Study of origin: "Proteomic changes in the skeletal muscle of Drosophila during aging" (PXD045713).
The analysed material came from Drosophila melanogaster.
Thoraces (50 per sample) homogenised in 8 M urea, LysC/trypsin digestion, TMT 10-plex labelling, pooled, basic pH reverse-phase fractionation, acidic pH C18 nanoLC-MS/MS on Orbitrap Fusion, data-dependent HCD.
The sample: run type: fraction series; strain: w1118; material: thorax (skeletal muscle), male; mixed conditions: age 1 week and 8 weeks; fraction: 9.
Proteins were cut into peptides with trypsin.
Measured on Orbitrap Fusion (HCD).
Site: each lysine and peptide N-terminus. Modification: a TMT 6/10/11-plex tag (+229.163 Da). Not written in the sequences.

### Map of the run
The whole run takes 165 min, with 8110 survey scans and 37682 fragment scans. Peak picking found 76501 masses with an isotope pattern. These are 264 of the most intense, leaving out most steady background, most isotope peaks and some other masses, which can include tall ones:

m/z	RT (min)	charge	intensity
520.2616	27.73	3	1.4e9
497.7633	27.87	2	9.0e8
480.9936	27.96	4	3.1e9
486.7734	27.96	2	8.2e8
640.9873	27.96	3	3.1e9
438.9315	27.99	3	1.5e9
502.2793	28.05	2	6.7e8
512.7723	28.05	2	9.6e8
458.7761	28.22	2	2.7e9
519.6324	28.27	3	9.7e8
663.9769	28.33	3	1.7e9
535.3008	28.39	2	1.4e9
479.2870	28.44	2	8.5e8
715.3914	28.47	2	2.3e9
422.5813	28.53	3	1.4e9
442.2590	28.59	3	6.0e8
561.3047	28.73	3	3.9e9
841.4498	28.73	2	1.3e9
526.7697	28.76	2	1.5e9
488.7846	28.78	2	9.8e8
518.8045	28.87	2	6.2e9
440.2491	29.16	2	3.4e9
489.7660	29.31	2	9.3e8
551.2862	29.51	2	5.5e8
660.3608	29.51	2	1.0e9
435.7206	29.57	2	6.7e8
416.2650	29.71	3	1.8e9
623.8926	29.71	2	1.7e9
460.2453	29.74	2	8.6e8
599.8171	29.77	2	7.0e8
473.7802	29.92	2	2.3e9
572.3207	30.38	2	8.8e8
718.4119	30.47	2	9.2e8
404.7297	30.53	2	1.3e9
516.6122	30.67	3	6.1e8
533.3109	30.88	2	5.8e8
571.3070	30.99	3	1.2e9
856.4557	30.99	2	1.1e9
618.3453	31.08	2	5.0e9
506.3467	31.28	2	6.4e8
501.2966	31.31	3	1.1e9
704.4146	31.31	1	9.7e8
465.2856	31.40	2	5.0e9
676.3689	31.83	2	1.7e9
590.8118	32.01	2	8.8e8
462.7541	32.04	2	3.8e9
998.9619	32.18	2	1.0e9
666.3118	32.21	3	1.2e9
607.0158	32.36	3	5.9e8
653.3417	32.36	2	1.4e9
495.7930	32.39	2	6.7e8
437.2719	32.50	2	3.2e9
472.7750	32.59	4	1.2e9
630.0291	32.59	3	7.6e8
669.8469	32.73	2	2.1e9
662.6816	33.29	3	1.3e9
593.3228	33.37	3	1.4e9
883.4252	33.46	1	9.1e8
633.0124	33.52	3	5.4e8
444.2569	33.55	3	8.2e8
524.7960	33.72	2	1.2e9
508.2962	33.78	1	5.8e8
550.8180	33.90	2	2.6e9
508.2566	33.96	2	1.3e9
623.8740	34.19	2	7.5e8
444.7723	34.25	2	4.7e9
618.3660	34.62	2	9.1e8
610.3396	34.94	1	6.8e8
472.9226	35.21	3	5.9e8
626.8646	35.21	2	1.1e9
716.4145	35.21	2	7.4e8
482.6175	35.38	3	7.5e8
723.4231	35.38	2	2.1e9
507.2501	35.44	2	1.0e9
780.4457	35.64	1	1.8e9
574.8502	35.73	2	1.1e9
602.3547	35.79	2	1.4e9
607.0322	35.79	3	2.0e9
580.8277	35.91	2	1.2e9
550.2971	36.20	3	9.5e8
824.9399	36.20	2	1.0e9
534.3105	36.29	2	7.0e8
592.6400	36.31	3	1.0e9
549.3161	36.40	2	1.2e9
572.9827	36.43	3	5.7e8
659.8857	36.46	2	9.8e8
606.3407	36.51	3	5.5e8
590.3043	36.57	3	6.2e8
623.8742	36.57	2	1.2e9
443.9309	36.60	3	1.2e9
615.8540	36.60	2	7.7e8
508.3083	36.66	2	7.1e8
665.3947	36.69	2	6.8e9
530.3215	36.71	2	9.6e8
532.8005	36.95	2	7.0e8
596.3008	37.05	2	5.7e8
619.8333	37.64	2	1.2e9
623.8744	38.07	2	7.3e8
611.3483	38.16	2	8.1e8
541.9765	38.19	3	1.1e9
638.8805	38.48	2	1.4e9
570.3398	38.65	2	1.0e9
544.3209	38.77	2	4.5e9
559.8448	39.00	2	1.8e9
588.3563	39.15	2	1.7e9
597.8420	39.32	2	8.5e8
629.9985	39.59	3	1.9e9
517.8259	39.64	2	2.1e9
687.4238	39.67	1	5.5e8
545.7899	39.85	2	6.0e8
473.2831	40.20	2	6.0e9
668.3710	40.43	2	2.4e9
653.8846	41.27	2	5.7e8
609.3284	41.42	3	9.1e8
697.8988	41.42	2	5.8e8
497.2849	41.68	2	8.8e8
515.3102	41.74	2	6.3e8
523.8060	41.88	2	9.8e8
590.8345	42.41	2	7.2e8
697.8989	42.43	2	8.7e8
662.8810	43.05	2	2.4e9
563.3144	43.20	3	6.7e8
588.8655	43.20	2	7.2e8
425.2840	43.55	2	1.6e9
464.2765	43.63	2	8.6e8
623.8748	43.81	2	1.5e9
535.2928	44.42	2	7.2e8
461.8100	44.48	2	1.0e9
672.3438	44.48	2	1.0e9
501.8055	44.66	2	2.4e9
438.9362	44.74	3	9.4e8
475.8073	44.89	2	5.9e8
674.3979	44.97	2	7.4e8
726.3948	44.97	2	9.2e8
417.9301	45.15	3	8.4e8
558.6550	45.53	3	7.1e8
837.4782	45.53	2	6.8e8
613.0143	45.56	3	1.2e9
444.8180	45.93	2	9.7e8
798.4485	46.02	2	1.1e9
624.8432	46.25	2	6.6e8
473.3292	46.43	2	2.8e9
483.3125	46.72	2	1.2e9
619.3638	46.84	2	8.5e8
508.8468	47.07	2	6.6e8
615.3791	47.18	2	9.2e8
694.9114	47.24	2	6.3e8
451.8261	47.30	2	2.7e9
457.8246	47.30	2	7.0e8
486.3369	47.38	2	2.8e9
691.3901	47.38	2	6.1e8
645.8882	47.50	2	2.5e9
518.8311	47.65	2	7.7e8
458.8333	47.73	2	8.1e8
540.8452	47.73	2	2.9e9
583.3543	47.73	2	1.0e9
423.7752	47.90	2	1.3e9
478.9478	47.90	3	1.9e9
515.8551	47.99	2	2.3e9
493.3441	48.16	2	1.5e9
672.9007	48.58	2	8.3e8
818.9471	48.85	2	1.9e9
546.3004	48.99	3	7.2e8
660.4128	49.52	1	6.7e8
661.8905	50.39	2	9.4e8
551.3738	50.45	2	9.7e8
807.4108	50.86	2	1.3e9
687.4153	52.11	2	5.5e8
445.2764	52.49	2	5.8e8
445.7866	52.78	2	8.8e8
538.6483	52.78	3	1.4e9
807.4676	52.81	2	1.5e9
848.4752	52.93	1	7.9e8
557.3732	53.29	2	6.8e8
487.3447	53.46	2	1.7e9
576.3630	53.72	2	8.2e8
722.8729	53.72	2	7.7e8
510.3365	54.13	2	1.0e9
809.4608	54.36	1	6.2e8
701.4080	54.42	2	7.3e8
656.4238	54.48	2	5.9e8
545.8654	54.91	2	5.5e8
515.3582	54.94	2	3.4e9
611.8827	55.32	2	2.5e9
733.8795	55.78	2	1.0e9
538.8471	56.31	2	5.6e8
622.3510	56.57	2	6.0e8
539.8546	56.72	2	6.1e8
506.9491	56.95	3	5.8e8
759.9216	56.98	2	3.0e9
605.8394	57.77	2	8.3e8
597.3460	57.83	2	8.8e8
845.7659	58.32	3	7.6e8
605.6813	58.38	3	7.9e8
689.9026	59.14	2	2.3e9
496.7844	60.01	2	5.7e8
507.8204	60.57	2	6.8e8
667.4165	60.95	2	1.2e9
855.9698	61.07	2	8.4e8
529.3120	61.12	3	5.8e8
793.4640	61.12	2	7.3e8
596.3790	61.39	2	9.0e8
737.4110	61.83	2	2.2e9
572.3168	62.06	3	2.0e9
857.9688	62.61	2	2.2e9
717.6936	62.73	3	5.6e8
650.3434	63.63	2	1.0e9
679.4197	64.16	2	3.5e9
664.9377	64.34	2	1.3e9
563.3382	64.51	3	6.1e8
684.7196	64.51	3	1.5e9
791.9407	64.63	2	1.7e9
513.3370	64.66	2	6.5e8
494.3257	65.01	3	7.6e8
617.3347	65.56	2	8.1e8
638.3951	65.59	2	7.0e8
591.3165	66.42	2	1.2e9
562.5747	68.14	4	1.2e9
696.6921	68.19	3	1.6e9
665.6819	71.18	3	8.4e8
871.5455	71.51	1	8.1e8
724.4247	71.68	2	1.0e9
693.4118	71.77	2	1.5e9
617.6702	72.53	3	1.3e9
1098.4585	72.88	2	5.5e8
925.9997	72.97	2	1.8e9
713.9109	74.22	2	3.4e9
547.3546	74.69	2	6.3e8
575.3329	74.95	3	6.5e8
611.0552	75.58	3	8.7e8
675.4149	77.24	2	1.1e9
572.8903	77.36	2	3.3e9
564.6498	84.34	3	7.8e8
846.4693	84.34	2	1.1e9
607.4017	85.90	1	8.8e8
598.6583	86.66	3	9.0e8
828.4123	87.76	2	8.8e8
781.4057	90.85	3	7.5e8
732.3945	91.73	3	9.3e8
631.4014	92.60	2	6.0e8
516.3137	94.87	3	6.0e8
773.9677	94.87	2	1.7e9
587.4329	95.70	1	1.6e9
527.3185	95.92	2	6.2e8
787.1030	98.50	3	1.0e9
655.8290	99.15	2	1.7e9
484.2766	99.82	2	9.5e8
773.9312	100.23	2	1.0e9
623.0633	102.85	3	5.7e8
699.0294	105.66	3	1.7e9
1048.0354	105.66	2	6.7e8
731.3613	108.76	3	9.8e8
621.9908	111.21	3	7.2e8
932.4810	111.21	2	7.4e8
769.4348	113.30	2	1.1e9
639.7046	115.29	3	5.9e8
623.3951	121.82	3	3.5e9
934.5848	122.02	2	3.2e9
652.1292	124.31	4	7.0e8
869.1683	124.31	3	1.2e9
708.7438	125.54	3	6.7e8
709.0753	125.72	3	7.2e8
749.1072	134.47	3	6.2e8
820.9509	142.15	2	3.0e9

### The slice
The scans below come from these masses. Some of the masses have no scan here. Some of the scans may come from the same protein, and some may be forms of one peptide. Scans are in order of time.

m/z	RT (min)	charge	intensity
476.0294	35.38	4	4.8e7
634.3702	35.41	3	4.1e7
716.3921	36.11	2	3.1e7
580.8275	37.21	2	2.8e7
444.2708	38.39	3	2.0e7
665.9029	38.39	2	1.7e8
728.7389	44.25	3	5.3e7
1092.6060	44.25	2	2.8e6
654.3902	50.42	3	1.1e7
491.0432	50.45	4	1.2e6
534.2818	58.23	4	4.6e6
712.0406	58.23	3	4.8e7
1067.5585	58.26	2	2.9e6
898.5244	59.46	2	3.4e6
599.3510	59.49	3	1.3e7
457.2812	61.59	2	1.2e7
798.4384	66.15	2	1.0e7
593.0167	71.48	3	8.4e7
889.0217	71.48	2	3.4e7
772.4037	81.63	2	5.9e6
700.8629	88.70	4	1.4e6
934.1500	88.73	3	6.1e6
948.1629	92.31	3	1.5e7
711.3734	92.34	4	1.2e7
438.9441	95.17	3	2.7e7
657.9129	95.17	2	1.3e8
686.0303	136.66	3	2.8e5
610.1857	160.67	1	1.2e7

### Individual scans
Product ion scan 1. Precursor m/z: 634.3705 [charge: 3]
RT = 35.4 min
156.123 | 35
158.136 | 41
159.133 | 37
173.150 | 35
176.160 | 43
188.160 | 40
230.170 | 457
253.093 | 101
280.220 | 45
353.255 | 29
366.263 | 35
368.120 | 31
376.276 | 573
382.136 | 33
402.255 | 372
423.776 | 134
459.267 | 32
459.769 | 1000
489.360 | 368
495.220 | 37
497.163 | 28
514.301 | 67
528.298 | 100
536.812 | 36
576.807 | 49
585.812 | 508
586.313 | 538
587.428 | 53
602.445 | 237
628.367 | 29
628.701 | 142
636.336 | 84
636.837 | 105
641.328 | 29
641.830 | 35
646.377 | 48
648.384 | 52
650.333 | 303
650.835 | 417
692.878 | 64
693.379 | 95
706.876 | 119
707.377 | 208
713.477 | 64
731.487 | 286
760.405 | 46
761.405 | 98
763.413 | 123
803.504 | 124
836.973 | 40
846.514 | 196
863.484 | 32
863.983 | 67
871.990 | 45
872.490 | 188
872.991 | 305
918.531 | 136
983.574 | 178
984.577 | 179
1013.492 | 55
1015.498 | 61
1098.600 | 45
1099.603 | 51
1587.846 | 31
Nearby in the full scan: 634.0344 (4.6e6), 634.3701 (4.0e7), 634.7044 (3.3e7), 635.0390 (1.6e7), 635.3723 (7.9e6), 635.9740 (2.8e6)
Rank 1: KTDDHDELIK
How sure: confident
Lower-ranked matches: none in contention
Annotation:
459.769 b4 2+
376.276 y1
586.313 b6 2+ isotope
585.812 b6 2+
230.170 tag ion
650.835 b7 2+ isotope
402.255 b3 2+
489.360 y2
650.333 b7 2+
731.487 y4
602.445 y3
846.514 y5
984.577 y6 isotope
983.574 y6
918.531 b4
803.504 b3
763.413 b9 2+
706.876 b8 2+
253.093 internal DH
528.298 b5 2+
713.477 y4-H2O
587.428 b1
1099.603 y7 isotope
576.807 b6-H2O 2+
1098.600 y7
495.220 internal HDEL
641.830 b7-H2O 2+ isotope
382.136 internal HDE
368.120 internal DDH
641.328 b7-H2O 2+
628.367 precursor-H2O 3+
497.163 internal DHDE

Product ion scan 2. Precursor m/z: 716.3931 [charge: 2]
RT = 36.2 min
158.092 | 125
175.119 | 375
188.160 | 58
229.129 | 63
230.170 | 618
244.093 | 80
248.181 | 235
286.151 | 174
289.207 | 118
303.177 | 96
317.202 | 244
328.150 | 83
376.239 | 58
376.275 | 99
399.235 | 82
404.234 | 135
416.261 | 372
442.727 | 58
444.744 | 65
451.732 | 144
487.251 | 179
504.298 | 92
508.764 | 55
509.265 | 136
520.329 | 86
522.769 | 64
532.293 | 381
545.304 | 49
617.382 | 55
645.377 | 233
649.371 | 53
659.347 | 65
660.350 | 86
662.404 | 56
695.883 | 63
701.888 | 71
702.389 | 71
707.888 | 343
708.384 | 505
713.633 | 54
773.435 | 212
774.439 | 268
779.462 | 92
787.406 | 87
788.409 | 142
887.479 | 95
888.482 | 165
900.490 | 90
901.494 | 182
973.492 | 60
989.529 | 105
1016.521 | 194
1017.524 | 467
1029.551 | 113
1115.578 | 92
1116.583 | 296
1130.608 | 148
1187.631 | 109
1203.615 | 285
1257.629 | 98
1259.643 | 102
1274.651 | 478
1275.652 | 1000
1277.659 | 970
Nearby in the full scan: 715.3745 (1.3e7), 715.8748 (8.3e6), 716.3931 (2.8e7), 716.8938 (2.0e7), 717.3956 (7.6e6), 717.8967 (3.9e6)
Rank 1: SSQLQNELGAR
How sure: confident
Lower-ranked matches: none in contention
Annotation:
230.170 tag ion
532.293 b3
175.119 y1
416.261 y4
317.202 b1
645.377 b4
773.435 b5
1016.521 b7
286.151 y3-NH3
404.234 b2
158.092 y1-NH3
289.207 a1
303.177 y3
887.479 b6
504.298 a3
1115.578 y10
900.490 y8
787.406 y7
399.235 y4-NH3
659.347 y6
229.129 y2-NH3
376.239 a2
617.382 a4
545.304 y5

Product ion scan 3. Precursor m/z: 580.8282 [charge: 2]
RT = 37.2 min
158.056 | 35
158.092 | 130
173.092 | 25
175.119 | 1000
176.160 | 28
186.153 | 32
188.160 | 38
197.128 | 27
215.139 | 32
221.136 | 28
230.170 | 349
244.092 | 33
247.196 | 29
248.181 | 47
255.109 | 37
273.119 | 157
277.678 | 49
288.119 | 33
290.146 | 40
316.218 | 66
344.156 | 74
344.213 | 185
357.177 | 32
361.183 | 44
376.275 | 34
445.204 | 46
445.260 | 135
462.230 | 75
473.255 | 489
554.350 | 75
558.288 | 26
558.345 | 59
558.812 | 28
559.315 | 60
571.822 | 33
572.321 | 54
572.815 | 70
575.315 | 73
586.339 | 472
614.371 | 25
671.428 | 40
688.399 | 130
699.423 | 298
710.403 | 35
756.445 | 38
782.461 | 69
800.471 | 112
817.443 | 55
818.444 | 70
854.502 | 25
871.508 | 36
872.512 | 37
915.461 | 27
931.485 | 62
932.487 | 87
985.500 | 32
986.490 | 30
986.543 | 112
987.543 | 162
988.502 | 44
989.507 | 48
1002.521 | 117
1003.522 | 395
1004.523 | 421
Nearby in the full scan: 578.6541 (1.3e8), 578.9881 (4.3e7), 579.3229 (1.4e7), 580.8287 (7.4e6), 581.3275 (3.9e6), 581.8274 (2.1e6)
Rank 1: NELLTADR
How sure: confident
Lower-ranked matches: none in contention
Annotation:
175.119 y1
473.255 b2
586.339 b3
230.170 tag ion
699.423 b4
344.213 b1
273.119 y2-NH3
445.260 a2
158.092 y1-NH3
688.399 y6
986.543 b7
800.471 b5
462.230 y4
344.156 y3-NH3
575.315 y5
782.461 b5-H2O
316.218 a1
558.345 a3
817.443 y7
445.204 y4-NH3
361.183 y3
290.146 y2
671.428 a4
872.512 b6 isotope
871.508 b6
571.822 precursor-H2O 2+
288.119 internal TAD
215.139 internal LT
197.128 internal LT-H2O
558.288 y5-NH3
173.092 internal TA

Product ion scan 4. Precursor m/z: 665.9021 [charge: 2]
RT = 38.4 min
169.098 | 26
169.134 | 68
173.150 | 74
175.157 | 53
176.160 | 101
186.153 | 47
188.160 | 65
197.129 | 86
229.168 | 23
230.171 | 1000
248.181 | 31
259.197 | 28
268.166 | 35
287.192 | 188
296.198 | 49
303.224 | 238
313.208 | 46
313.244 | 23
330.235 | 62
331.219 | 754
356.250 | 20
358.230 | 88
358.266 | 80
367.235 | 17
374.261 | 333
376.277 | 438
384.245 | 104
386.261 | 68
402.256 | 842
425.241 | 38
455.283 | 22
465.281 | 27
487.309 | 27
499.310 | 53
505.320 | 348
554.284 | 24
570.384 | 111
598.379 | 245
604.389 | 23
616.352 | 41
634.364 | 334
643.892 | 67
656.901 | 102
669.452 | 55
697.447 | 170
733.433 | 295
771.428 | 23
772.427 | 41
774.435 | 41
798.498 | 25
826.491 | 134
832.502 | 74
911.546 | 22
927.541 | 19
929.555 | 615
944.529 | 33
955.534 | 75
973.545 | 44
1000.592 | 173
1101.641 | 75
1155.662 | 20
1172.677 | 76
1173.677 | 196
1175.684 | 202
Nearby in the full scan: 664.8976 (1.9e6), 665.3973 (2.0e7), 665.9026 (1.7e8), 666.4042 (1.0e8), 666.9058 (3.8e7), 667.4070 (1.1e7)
Rank 1: TAPVVEEK
How sure: confident
Lower-ranked matches: none in contention
Annotation:
230.171 tag ion
402.256 b2
331.219 b1
929.555 y6
376.277 y1
505.320 y2
634.364 y3
374.261 a2
733.433 y4
598.379 b4
303.224 a1
1000.592 y7
697.447 b5
826.491 b6
570.384 a4
384.245 b2-H2O
656.901 precursor-H2O 2+
197.129 internal PV
358.266 y1-H2O
955.534 b7
832.502 y5
169.134 internal PV-CO
669.452 a5
499.310 b3
296.198 internal PVV
616.352 y3-H2O
425.241 internal PVVE
268.166 internal APV
465.281 y6 2+
487.309 y2-H2O
169.098 internal AP
798.498 a6
554.284 internal PVVEE
911.546 y6-H2O
927.541 a7
367.235 internal APVV

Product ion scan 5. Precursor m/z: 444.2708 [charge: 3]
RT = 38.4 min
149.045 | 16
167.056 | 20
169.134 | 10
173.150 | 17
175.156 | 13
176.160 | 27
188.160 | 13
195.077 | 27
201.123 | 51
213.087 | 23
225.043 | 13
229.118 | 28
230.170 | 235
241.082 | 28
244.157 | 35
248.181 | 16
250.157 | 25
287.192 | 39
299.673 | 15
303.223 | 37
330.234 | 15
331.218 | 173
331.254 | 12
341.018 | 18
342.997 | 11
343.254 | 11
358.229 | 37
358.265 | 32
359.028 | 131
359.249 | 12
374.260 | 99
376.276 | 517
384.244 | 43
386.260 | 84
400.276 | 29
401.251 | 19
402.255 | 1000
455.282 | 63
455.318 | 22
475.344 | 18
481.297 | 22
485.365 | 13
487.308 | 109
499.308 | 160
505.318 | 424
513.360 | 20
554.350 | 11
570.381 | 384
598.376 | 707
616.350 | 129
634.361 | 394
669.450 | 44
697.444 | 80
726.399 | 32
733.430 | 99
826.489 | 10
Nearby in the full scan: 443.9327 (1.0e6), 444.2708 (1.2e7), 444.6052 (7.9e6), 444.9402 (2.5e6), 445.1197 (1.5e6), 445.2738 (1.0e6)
Same neutral mass as scan 4, in a different charge state and at about the same time. Recurring here: scan 4's b3, b4, b5, b6, y1, y2, y3 and y4.
Rank 1: TAPVVEEK
How sure: confident
Lower-ranked matches: none in contention
Annotation:
402.255 b2
598.376 b4
376.276 y1
505.318 y2
634.361 y3
570.381 a4
230.170 tag ion
331.218 b1
499.308 b3
616.350 y3-H2O
487.308 y2-H2O
374.260 a2
733.430 y4
697.444 b5
201.123 internal VE-CO
669.450 a5
384.244 b2-H2O
303.223 a1
244.157 y2-H2O 2+
358.265 y1-H2O
229.118 internal VE
481.297 b3-H2O
359.249 y1-NH3
826.489 b6

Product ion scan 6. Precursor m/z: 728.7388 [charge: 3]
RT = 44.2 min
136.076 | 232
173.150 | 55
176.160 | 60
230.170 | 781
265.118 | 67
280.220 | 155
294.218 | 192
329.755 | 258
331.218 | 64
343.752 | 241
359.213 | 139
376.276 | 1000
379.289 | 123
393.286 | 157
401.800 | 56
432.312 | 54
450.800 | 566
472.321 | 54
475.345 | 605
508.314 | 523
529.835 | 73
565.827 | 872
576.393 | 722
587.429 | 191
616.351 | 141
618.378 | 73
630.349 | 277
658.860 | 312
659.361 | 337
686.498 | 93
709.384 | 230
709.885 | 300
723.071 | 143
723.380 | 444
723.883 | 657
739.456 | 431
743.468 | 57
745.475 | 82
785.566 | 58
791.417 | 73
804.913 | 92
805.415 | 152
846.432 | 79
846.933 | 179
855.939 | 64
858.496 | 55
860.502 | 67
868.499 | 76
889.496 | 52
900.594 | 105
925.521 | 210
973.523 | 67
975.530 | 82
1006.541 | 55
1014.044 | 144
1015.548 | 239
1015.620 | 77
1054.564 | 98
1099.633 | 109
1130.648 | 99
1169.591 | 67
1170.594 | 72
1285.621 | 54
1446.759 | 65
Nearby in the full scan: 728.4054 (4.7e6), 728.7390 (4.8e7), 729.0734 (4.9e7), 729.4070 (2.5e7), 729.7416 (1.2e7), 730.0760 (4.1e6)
Rank 1: KVVDDDEGEYTVK
How sure: confident
Lower-ranked matches: none in contention
Annotation:
376.276 y1
565.827 b6 2+
230.170 tag ion
576.393 y3
723.883 b9 2+ isotope
475.345 y2
450.800 b4 2+
508.314 b5 2+
723.380 b9 2+
739.456 y4
659.361 b8 2+ isotope
658.860 b8 2+
630.349 b7 2+
343.752 b2 2+
136.076 imm. Y
925.521 y6
294.218 b1 2+
587.429 b1
393.286 b3 2+
805.415 b10 2+ isotope
723.071 precursor-NH3 3+
900.594 b4
1130.648 b6
1054.564 y7
686.498 b2
804.913 b10 2+
846.432 b11-H2O 2+
1015.620 b5
868.499 y5
1170.594 y8 isotope
1169.591 y8
265.118 internal YT
785.566 b3

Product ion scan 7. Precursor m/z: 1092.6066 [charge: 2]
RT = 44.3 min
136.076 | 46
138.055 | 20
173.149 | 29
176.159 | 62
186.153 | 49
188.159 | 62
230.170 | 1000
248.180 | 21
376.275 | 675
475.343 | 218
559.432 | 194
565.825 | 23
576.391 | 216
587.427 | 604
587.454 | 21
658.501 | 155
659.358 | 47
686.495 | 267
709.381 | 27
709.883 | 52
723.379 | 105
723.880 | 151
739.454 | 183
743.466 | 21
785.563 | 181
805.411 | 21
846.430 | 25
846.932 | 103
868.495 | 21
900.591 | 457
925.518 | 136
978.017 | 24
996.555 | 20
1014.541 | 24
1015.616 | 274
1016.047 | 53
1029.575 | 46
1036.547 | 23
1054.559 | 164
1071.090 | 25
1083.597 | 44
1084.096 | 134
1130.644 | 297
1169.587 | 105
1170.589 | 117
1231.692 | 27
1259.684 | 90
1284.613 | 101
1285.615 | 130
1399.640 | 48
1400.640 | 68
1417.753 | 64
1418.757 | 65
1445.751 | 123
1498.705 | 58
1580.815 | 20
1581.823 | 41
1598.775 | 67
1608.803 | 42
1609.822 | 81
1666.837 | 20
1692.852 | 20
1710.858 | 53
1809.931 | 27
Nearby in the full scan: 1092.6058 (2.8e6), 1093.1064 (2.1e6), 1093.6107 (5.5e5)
Same neutral mass as scan 6, in a different charge state and at about the same time. The peaks in common include that scan's y1, y2, y3, y4, y5, y6, y7 and y8.
Rank 1: KVVDDDEGEYTVK
How sure: confident
Lower-ranked matches: none in contention
Annotation:
230.170 tag ion
376.275 y1
587.427 b1
900.591 b4
1130.644 b6
1015.616 b5
686.495 b2
475.343 y2
576.391 y3
559.432 a1
739.454 y4
785.563 b3
1054.559 y7
658.501 a2
723.880 b9 2+ isotope
925.518 y6
1084.096 precursor-NH3 2+
1285.615 y9 isotope
1445.751 b9
1170.589 y8 isotope
723.379 b9 2+
1169.587 y8
1284.613 y9
1259.684 b7
1400.640 y10 isotope
1418.757 a9 isotope
1417.753 a9
1498.705 y11
1399.640 y10
136.076 imm. Y
1083.597 precursor-H2O 2+
1608.803 b10
1231.692 a7
846.430 b11-H2O 2+
565.825 b6 2+
1036.547 y7-H2O
868.495 y5
1580.815 a10

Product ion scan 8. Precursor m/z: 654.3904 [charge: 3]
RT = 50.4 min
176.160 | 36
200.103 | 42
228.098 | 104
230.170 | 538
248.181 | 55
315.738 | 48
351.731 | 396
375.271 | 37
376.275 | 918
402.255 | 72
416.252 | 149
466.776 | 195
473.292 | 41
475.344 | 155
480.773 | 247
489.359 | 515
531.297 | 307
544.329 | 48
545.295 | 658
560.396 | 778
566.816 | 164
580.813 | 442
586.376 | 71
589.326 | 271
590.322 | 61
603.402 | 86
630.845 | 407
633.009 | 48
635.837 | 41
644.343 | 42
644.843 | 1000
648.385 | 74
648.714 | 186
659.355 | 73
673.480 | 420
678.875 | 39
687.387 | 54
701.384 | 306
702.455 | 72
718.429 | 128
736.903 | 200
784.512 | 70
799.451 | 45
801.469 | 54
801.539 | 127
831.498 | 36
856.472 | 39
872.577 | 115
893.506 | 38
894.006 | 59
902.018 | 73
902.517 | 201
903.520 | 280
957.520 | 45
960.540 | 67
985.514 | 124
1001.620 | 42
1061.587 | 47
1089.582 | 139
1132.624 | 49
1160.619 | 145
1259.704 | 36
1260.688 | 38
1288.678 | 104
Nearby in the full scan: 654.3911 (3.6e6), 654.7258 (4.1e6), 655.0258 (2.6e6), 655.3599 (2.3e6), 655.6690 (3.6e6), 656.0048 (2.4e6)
Rank 1: KDEEEAQLAIK
How sure: confident
Lower-ranked matches: none in contention
Annotation:
644.843 b7 2+
376.275 y1
560.396 y3
545.295 b5 2+
230.170 tag ion
489.359 y2
580.813 b6 2+
673.480 y4
351.731 b2 2+
701.384 b8 2+
480.773 b4 2+
736.903 b9 2+
648.714 precursor-NH3 3+
416.252 b3 2+
1160.619 b6
1089.582 b5
801.539 y5
872.577 y6
1288.678 b7
648.385 precursor-H2O 3+
702.455 b2
784.512 y5-NH3
960.540 b4
1132.624 a6
1061.587 a5
200.103 internal AQ
1001.620 y7
635.837 b7-H2O 2+
1260.688 a7
1259.704 y9
831.498 b3

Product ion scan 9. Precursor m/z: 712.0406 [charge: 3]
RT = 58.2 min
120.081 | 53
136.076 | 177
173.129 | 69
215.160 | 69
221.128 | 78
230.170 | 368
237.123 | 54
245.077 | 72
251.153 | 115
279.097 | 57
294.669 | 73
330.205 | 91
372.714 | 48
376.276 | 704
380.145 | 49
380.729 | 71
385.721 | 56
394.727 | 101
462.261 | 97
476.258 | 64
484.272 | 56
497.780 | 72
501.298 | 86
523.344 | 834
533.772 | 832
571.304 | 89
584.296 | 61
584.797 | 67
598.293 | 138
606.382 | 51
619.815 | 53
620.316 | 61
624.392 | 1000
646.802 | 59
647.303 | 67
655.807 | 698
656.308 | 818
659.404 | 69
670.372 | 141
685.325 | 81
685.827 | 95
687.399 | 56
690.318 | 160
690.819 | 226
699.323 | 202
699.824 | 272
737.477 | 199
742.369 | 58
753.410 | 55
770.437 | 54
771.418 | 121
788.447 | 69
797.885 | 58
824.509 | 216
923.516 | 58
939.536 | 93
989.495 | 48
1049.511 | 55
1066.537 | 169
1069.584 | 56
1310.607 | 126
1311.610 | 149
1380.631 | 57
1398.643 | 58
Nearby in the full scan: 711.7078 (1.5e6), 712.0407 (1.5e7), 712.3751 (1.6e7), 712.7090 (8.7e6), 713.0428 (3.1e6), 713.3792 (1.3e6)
Rank 1: RDSVTYDEDSLTFK
How sure: confident
Lower-ranked matches: none in contention
Annotation:
624.392 y3
523.344 y2
533.772 b7 2+
656.308 b9 2+ isotope
376.276 y1
655.807 b9 2+
230.170 tag ion
699.824 b10 2+ isotope
690.819 b10-H2O 2+ isotope
824.509 y5
699.323 b10 2+
737.477 y4
136.076 imm. Y
1066.537 b7
690.318 b10-H2O 2+
1311.610 b9 isotope
670.372 b4-NH3
598.293 b8 2+
1310.607 b9
771.418 b5-NH3
251.153 b2 2+
394.727 b5 2+
939.536 y6
571.304 b3-NH3
501.298 b2
294.669 b3 2+
245.077 internal DE
659.404 a4
788.447 b5
647.303 b9-H2O 2+ isotope
476.258 b6 2+
646.802 b9-H2O 2+
279.097 internal YD
687.399 b4
484.272 b2-NH3
385.721 b5-H2O 2+
1049.511 b7-NH3
770.437 b5-H2O
120.081 imm. F
606.382 y3-H2O
380.145 internal TYD

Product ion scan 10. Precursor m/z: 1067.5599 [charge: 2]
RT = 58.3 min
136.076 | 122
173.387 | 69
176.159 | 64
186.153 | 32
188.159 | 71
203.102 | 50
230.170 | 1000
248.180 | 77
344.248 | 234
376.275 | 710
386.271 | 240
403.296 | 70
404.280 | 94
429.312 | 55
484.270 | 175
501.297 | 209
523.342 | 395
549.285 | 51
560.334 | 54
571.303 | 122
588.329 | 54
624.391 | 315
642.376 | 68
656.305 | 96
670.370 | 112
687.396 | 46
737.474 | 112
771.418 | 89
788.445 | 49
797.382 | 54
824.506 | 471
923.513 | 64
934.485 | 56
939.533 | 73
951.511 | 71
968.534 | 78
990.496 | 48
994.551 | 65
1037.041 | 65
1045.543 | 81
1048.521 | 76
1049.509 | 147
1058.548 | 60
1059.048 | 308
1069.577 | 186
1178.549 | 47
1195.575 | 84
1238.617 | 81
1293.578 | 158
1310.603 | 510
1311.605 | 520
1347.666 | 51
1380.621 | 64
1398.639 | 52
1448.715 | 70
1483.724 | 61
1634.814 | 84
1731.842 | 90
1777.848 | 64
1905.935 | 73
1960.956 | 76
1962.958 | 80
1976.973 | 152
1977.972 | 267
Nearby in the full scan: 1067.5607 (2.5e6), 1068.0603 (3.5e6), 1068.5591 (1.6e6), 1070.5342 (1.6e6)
Same neutral mass as scan 9, in a different charge state and at about the same time. Recurring here: scan 9's b5, b9, y1, y2, y3, y4, y5 and y6.
Rank 1: RDSVTYDEDSLTFK
How sure: confident
Lower-ranked matches: none in contention
Annotation:
230.170 tag ion
376.275 y1
1311.605 b9 isotope
1310.603 b9
824.506 y5
523.342 y2
624.391 y3
1059.048 precursor-NH3 2+
386.271 b1
501.297 b2
484.270 b2-NH3
1293.578 b9-NH3
1049.509 b7-NH3
136.076 imm. Y
571.303 b3-NH3
670.370 b4-NH3
737.474 y4
771.418 b5-NH3
1195.575 b8
1048.521 b7-H2O
939.533 y6
951.511 b6
1380.621 b10-NH3
923.513 a6
1058.548 precursor-H2O 2+
934.485 b6-NH3
588.329 b3
560.334 a3
797.382 b12-H2O 2+
788.445 b5
1178.549 b8-NH3
687.396 b4

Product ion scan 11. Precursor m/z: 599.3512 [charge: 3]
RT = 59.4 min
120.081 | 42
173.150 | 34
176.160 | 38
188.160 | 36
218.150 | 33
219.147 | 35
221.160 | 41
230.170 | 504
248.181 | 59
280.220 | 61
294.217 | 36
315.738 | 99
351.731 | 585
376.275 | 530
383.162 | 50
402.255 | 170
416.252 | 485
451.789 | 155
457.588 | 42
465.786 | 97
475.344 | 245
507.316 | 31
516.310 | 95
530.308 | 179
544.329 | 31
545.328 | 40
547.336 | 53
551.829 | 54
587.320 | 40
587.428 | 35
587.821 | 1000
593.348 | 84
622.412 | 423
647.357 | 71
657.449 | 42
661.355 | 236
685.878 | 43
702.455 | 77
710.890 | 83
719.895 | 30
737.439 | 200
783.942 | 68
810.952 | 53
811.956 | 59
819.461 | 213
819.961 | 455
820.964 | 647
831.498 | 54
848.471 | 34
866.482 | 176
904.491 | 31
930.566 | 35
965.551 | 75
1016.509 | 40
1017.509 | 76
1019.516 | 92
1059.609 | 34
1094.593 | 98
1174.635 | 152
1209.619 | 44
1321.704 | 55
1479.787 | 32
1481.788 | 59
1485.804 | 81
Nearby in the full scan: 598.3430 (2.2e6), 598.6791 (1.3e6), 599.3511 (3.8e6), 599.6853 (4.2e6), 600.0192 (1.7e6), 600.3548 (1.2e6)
Rank 1: KDEVEDFVK
How sure: confident
Lower-ranked matches: none in contention
Annotation:
587.821 b6 2+
351.731 b2 2+
376.275 y1
230.170 tag ion
416.252 b3 2+
622.412 y3
475.344 y2
661.355 b7 2+
737.439 y4
530.308 b5 2+
866.482 y5
1174.635 b6
1094.593 y7
465.786 b4 2+
593.348 precursor-H2O 3+
710.890 b8 2+
702.455 b2
965.551 y6
1321.704 b7
831.498 b3
1209.619 y8
120.081 imm. F
294.217 b1 2+
587.428 b1
930.566 b4
1059.609 b5
848.471 y5-H2O

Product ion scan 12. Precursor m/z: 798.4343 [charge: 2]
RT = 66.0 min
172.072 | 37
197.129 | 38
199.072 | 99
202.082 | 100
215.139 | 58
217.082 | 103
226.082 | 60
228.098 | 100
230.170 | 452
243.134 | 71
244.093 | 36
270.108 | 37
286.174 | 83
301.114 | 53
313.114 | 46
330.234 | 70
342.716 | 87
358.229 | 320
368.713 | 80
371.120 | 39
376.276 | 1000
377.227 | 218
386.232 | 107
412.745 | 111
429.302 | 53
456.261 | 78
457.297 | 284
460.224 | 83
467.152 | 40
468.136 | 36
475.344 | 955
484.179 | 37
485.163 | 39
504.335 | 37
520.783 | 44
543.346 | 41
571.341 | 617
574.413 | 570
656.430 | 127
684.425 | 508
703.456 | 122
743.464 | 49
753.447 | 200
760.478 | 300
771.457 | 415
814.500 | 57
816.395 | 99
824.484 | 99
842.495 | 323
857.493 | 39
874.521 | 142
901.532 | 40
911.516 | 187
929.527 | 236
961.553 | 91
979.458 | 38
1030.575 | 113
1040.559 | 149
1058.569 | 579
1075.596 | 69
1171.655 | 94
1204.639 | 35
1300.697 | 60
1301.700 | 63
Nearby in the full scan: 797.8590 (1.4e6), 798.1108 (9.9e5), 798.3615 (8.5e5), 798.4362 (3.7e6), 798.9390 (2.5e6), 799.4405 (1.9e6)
Rank 1: DDLQDYIQK
How sure: possible
Lower-ranked matches: none in contention
Annotation:
376.276 y1
230.170 tag ion
816.395 b5
460.224 b2
979.458 b6
504.335 y2

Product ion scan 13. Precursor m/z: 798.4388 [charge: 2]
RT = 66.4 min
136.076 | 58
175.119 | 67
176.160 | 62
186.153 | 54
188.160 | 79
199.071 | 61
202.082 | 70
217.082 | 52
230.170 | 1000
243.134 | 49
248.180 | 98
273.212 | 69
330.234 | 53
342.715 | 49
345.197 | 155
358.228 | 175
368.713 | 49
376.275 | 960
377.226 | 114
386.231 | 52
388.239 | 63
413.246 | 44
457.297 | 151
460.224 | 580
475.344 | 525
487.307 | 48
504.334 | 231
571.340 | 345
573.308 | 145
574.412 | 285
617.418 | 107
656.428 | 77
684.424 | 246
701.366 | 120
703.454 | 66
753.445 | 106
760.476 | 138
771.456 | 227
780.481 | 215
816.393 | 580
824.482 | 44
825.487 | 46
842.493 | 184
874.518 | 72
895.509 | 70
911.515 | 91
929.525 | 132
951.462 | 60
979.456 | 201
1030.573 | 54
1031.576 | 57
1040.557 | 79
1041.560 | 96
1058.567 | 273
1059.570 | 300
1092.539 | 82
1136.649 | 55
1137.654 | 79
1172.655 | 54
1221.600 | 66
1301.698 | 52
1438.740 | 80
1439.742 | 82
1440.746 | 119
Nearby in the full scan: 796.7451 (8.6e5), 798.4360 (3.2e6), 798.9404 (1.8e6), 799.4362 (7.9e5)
Rank 1: DDLQDYIQK
How sure: confident
Lower-ranked matches: none in contention
Annotation:
230.170 tag ion
376.275 y1
460.224 b2
816.393 b5
504.334 y2
780.481 y4
979.456 b6
345.197 b1
573.308 b3
701.366 b4
617.418 y3
1092.539 b7
895.509 y5
951.462 a6
136.076 imm. Y
1136.649 y7
487.307 y2-NH3

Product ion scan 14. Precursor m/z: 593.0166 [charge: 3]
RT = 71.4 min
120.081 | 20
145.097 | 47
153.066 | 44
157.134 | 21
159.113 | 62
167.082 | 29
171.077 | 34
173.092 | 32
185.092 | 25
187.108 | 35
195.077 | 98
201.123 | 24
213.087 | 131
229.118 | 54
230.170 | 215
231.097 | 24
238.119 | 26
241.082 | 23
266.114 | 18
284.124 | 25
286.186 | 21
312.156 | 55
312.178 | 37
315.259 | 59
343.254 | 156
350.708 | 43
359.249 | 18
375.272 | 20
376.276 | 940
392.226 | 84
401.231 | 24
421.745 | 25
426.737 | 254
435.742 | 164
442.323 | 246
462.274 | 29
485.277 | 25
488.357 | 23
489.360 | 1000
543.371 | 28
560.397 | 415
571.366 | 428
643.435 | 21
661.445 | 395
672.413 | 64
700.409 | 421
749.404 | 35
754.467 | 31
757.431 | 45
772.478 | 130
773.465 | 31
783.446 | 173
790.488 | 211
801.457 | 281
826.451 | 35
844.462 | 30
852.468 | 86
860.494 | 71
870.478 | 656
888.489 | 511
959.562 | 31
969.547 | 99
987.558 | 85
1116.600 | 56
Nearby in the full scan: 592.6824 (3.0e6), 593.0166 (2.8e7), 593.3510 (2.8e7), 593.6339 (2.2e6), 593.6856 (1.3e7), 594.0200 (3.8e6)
Rank 1: IVEETSVETAIK
How sure: confident
Lower-ranked matches: none in contention
Annotation:
489.360 y2
376.276 y1
870.478 b6-H2O
888.489 b6
571.366 b3
700.409 b4
560.397 y3
661.445 y4
801.457 b5
442.323 b2
230.170 tag ion
790.488 y5
783.446 b5-H2O
343.254 b1
213.087 internal ET-H2O
772.478 y5-H2O
969.547 b7-H2O
987.558 b7
860.494 a6
672.413 a4
159.113 internal SV-CO
315.259 a1
1116.600 b8
229.118 internal VE
145.097 internal TA-CO
187.108 internal SV
173.092 internal TA
959.562 y7-NH3
773.465 y5-NH3
543.371 a3
201.123 internal VE-CO
231.097 internal ET
643.435 y4-H2O
359.249 y1-NH3

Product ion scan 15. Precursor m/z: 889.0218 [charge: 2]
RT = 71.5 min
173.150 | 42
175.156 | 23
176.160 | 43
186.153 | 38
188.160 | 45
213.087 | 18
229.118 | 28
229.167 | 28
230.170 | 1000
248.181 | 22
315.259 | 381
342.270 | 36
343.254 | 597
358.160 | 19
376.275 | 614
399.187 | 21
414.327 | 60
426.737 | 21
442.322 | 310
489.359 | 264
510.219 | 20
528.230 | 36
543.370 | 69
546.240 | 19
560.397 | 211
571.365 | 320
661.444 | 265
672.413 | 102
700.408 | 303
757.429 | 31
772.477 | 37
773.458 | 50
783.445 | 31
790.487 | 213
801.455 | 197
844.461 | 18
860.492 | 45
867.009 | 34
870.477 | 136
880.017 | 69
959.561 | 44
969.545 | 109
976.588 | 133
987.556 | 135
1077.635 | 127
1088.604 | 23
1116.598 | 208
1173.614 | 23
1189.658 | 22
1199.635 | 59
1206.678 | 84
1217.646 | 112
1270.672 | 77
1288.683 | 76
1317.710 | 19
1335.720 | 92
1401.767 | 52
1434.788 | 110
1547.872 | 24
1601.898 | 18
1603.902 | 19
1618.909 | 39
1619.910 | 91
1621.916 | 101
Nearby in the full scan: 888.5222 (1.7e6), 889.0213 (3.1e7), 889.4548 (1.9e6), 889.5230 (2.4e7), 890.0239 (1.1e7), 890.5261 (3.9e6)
The same neutral mass as scan 14, at another charge and at about the same time. Shared peaks include scan 14's b5, b7, b8, y1, y2, y3, y4 and y5.
Rank 1: IVEETSVETAIK
How sure: confident
Lower-ranked matches: none in contention
Annotation:
230.170 tag ion
376.275 y1
343.254 b1
315.259 a1
571.365 b3
442.322 b2
700.408 b4
661.444 y4
489.359 y2
790.487 y5
560.397 y3
1116.598 b8
801.455 b5
870.477 b6-H2O
987.556 b7
976.588 y7
1077.635 y8
1217.646 b9
1434.788 y11
969.545 b7-H2O
672.413 a4
1335.720 y10
1206.678 y9
1270.672 b10-H2O
1288.683 b10
543.370 a3
880.017 precursor-H2O 2+
414.327 a2
1199.635 b9-H2O
1401.767 b11
773.458 y5-NH3
959.561 y7-NH3
772.477 y5-H2O
783.445 b5-H2O
229.118 internal VE
1088.604 a8
1189.658 y9-NH3
1317.710 y10-H2O
358.160 internal VEE

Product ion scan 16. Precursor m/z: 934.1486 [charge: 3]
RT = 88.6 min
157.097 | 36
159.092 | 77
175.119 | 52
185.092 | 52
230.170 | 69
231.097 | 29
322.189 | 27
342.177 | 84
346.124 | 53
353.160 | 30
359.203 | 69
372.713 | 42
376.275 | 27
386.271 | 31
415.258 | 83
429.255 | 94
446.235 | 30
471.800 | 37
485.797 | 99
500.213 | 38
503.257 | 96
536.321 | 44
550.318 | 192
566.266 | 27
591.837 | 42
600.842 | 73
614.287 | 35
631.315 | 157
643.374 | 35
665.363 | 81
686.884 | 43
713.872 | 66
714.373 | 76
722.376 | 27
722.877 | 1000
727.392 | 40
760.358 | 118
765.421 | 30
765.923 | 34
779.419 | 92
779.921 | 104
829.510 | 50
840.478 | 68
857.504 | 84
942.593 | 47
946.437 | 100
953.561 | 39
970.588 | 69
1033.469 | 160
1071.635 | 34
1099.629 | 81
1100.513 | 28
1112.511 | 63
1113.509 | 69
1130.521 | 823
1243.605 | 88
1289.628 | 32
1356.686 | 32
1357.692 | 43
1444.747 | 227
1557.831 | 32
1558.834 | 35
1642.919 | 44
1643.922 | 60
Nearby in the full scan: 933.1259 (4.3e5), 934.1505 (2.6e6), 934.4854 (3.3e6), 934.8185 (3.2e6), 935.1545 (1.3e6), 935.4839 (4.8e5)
Rank 1: RQETLIETEDLLPSWEQGSPSR
How sure: confident
Lower-ranked matches: none in contention
Annotation:
722.877 b10 2+
1130.521 y10
1444.747 b10
550.318 b7 2+
1033.469 y9
631.315 y6
760.358 y7
779.921 b11 2+ isotope
946.437 y8
485.797 b6 2+
503.257 y5
429.255 b5 2+
779.419 b11 2+
1243.605 y11
342.177 y3-NH3
857.504 b5
665.363 b9 2+
1099.629 b7
159.092 imm. W
714.373 b10-H2O 2+ isotope
600.842 b8 2+
359.203 y3
970.588 b6
1113.509 y10-H2O isotope
230.170 tag ion
840.478 b5-NH3
713.872 b10-H2O 2+
1112.511 y10-H2O
346.124 internal TED
175.119 y1
185.092 internal PS
829.510 a5
942.593 a6
1357.692 y12 isotope
372.713 b4 2+
591.837 b8-H2O 2+
727.392 b4-NH3
953.561 b6-NH3
500.213 internal PSWE
157.097 internal PS-CO
643.374 b3
1558.834 b11 isotope
614.287 y6-NH3
1071.635 a7
1557.831 b11
1356.686 y12
386.271 b1
446.235 y4
231.097 internal ET
322.189 b3 2+

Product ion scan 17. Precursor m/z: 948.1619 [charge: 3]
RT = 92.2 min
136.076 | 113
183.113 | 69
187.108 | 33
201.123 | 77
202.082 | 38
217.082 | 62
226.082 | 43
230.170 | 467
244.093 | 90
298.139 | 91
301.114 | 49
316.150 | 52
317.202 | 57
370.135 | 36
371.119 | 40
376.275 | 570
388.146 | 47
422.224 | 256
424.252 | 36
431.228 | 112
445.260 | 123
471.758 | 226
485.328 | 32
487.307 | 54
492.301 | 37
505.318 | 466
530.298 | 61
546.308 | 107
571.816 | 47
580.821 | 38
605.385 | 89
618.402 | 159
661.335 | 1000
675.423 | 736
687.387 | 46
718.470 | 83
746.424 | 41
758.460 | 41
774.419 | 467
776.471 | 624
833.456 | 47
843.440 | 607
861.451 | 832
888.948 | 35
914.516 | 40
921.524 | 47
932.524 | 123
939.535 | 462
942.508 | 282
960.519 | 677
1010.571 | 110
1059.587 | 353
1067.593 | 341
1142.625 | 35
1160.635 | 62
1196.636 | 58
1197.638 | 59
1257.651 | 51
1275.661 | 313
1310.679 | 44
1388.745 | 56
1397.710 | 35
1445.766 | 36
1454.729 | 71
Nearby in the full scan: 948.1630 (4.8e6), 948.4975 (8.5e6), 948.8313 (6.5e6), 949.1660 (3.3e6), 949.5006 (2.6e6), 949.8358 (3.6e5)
Rank 1: SQTDISVVTDLGSNEGAYTGLEK
How sure: confident
Lower-ranked matches: none in contention
Annotation:
661.335 b4
861.451 b6
675.423 y4
960.519 b7
776.471 y5
843.440 b6-H2O
376.275 y1
774.419 b5
230.170 tag ion
505.318 y2
939.535 y6
1059.587 b8
1067.593 y8
1275.661 b10
942.508 b7-H2O
618.402 y3
932.524 a7
445.260 b2
136.076 imm. Y
1010.571 y7
546.308 b3
298.139 internal DIS-H2O
244.093 internal NE
201.123 internal IS
1454.729 y12
183.113 internal IS-H2O
1160.635 b9
217.082 internal TD
1197.638 y9 isotope
1196.636 y9
317.202 b1
1388.745 b11
487.307 y2-H2O
316.150 internal DIS
1257.651 b10-H2O
301.114 internal NEG
921.524 y6-H2O
833.456 a6
388.146 internal GSNE
1310.679 y10
226.082 internal NE-H2O
758.460 y5-H2O
746.424 a5
202.082 internal SN
1445.766 b12
1397.710 y11
1142.625 b9-H2O
187.108 internal SV

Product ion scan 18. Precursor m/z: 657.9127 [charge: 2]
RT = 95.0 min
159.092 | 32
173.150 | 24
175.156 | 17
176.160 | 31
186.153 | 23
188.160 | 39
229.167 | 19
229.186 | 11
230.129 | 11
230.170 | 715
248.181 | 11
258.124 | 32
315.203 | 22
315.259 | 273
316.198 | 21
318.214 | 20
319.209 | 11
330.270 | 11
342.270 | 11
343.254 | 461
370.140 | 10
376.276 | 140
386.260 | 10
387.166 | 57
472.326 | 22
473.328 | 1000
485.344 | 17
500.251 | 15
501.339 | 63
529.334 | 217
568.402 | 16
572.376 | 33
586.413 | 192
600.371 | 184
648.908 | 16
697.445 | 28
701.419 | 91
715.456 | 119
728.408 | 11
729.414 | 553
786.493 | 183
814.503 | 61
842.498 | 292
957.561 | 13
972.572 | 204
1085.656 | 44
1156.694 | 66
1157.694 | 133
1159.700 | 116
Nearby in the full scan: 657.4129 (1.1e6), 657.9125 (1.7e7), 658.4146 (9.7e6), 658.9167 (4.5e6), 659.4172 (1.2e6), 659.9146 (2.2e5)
Rank 1: LWAELPK
How sure: confident
Lower-ranked matches: none in contention
Annotation:
473.328 y2
230.170 tag ion
729.414 b4
343.254 b1
842.498 b5
315.259 a1
529.334 b2
972.572 y6
586.413 y3
600.371 b3
786.493 y5
376.276 y1
715.456 y4
701.419 a4
501.339 a2
814.503 a5
387.166 internal WAE
572.376 a3
258.124 internal WA
159.092 imm. W
697.445 y4-H2O
648.908 precursor-H2O 2+
568.402 y3-H2O
500.251 internal WAEL
230.129 internal WA-CO

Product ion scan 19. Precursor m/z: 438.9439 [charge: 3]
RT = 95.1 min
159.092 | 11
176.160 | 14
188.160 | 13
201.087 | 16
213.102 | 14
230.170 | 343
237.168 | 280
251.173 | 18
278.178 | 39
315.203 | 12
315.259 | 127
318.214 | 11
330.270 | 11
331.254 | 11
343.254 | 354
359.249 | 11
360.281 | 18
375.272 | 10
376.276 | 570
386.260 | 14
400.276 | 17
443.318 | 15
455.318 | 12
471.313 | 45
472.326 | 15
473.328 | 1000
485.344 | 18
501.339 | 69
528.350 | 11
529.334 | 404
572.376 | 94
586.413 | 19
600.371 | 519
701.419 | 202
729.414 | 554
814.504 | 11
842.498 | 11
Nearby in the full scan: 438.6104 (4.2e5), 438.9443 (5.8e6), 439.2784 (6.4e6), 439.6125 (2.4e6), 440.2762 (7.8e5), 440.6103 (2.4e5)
The same neutral mass as scan 18, at another charge and at about the same time. Recurring here: that scan's b1, b2, b3, b4, b5, y1, y2 and y3.
Rank 1: LWAELPK
How sure: confident
Lower-ranked matches: none in contention
Annotation:
473.328 y2
376.276 y1
729.414 b4
600.371 b3
529.334 b2
343.254 b1
230.170 tag ion
237.168 y2 2+
701.419 a4
315.259 a1
572.376 a3
501.339 a2
586.413 y3
201.087 internal AE
455.318 y2-H2O
359.249 y1-NH3
842.498 b5
814.504 a5
159.092 imm. W

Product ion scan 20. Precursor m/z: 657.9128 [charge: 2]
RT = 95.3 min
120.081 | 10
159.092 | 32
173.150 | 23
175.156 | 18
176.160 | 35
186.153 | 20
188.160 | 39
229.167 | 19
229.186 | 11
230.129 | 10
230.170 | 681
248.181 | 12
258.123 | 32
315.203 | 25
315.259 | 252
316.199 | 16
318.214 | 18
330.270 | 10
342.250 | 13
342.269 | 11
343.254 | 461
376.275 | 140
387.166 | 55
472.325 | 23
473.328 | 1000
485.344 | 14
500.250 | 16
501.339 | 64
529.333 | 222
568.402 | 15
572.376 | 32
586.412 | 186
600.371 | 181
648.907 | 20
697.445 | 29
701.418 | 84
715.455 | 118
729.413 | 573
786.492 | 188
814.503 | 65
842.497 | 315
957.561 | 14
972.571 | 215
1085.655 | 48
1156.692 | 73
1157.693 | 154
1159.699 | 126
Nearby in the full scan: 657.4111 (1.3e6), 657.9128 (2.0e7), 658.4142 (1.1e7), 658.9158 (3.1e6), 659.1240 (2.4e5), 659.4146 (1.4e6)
Same precursor as scan 18 and at about the same time. The peaks in common include scan 18's b4, b5, y1, y2, y3, y4, y5 and y6.
Rank 1: LWAELPK
How sure: confident
Lower-ranked matches: none in contention
Annotation:
473.328 y2
230.170 tag ion
729.413 b4
343.254 b1
842.497 b5
315.259 a1
529.333 b2
972.571 y6
786.492 y5
586.412 y3
600.371 b3
376.275 y1
715.455 y4
701.418 a4
814.503 a5
501.339 a2
387.166 internal WAE
258.123 internal WA
159.092 imm. W
572.376 a3
697.445 y4-H2O
648.907 precursor-H2O 2+
500.250 internal WAEL
568.402 y3-H2O
230.129 internal WA-CO

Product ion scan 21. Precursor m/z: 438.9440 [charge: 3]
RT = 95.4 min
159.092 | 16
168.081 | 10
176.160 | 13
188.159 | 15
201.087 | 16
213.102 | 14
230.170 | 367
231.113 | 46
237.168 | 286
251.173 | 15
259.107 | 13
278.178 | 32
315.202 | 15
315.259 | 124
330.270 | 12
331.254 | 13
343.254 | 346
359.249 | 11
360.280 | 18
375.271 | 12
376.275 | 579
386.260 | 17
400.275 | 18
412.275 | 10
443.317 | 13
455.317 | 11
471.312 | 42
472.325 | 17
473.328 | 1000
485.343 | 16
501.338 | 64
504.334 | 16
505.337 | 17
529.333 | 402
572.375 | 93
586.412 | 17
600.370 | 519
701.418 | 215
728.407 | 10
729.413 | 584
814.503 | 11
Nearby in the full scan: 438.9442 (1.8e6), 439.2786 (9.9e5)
Same precursor as scan 19 and at about the same time. Shared peaks include that scan's b1, b2, b3, b4, y1, y2, y2 2+ and y3.
Rank 1: LWAELPK
How sure: confident
Lower-ranked matches: none in contention
Annotation:
473.328 y2
729.413 b4
376.275 y1
600.370 b3
529.333 b2
230.170 tag ion
343.254 b1
237.168 y2 2+
701.418 a4
315.259 a1
572.375 a3
501.338 a2
586.412 y3
159.092 imm. W
201.087 internal AE
359.249 y1-NH3
455.317 y2-H2O

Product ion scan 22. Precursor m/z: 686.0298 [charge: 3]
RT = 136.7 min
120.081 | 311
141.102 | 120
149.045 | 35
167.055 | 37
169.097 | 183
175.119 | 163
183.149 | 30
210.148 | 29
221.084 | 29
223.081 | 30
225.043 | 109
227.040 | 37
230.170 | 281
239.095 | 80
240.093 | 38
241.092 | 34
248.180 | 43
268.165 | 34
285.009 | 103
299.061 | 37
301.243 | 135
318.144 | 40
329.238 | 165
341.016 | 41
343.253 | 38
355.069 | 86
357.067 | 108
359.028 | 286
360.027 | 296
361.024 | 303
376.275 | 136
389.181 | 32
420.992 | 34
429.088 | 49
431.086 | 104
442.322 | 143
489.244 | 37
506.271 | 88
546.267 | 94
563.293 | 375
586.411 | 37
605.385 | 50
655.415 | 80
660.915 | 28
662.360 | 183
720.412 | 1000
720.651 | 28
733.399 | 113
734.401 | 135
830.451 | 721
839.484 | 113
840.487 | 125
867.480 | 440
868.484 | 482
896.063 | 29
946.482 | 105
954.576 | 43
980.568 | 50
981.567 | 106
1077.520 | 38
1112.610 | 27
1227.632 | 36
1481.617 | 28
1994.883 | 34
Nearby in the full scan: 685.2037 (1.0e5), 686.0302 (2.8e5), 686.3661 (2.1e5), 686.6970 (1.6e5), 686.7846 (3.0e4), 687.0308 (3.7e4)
Rank 1: VLYDFIMDPAVGPYAR
How sure: confident
Lower-ranked matches: none in contention
Annotation:
720.412 b4
830.451 y8
868.484 b5 isotope
867.480 b5
563.293 y5
120.081 imm. F
230.170 tag ion
662.360 y6
169.097 internal PA
329.238 b1
175.119 y1
442.322 b2
301.243 a1
141.102 internal PA-CO
733.399 y7
839.484 a5
546.267 y5-NH3
506.271 y4
605.385 b3
980.568 b6
318.144 internal GPY
489.244 y4-NH3
268.165 internal PAV
389.181 internal GPYA

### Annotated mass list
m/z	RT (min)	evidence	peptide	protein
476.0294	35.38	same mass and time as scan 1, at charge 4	KTDDHDELIK	sls
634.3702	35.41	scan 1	KTDDHDELIK	sls
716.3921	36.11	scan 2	SSQLQNELGAR	l(2)37Bb
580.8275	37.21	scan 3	NELLTADR	l(2)37Bb
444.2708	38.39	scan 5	TAPVVEEK	sls
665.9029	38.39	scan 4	TAPVVEEK	sls
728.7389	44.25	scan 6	KVVDDDEGEYTVK	sls
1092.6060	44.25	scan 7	KVVDDDEGEYTVK	sls
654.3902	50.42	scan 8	KDEEEAQLAIK	sls
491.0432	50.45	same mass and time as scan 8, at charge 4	KDEEEAQLAIK	sls
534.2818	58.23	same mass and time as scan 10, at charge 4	RDSVTYDEDSLTFK	sls
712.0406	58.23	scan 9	RDSVTYDEDSLTFK	sls
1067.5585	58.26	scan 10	RDSVTYDEDSLTFK	sls
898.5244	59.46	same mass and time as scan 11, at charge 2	KDEVEDFVK	sls
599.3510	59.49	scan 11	KDEVEDFVK	sls
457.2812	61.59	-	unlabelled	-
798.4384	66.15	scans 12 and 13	DDLQDYIQK	sls
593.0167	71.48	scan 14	IVEETSVETAIK	sls
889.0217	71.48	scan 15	IVEETSVETAIK	sls
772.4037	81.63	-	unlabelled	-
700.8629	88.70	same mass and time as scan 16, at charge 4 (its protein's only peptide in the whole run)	RQETLIETEDLLPSWEQGSPSR	Tmem186 (rests on one peptide)
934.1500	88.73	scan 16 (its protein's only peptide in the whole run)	RQETLIETEDLLPSWEQGSPSR	Tmem186 (rests on one peptide)
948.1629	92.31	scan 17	SQTDISVVTDLGSNEGAYTGLEK	l(2)37Bb
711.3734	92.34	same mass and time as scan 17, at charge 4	SQTDISVVTDLGSNEGAYTGLEK	l(2)37Bb
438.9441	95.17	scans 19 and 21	LWAELPK	sls
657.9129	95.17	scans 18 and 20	LWAELPK	sls
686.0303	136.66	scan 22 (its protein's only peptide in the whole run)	VLYDFIMDPAVGPYAR	ifc (rests on one peptide)
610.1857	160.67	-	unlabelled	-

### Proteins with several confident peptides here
- Scans 1, 4, 5, 6, 7, 8, 9, 10, 11, 13, 14, 15, 18, 19, 20 and 21: 9 peptides of Titin (sls, Q9I7U4). These scans cover residues 13918-13926, 14097-14105, 14796-14805, 15511-15522, 15531-15541, 15678-15685, 16367-16380, 17340-17352 and 18127-18133 of its 18141 residues. Scan 12 may belong here too.
- Scans 2, 3 and 17: 3 peptides of FAD-dependent oxidoreductase domain-containing protein 1 homolog (l(2)37Bb, Q9VJ10). These scans cover residues 202-220 and 278-300 of its 515 residues.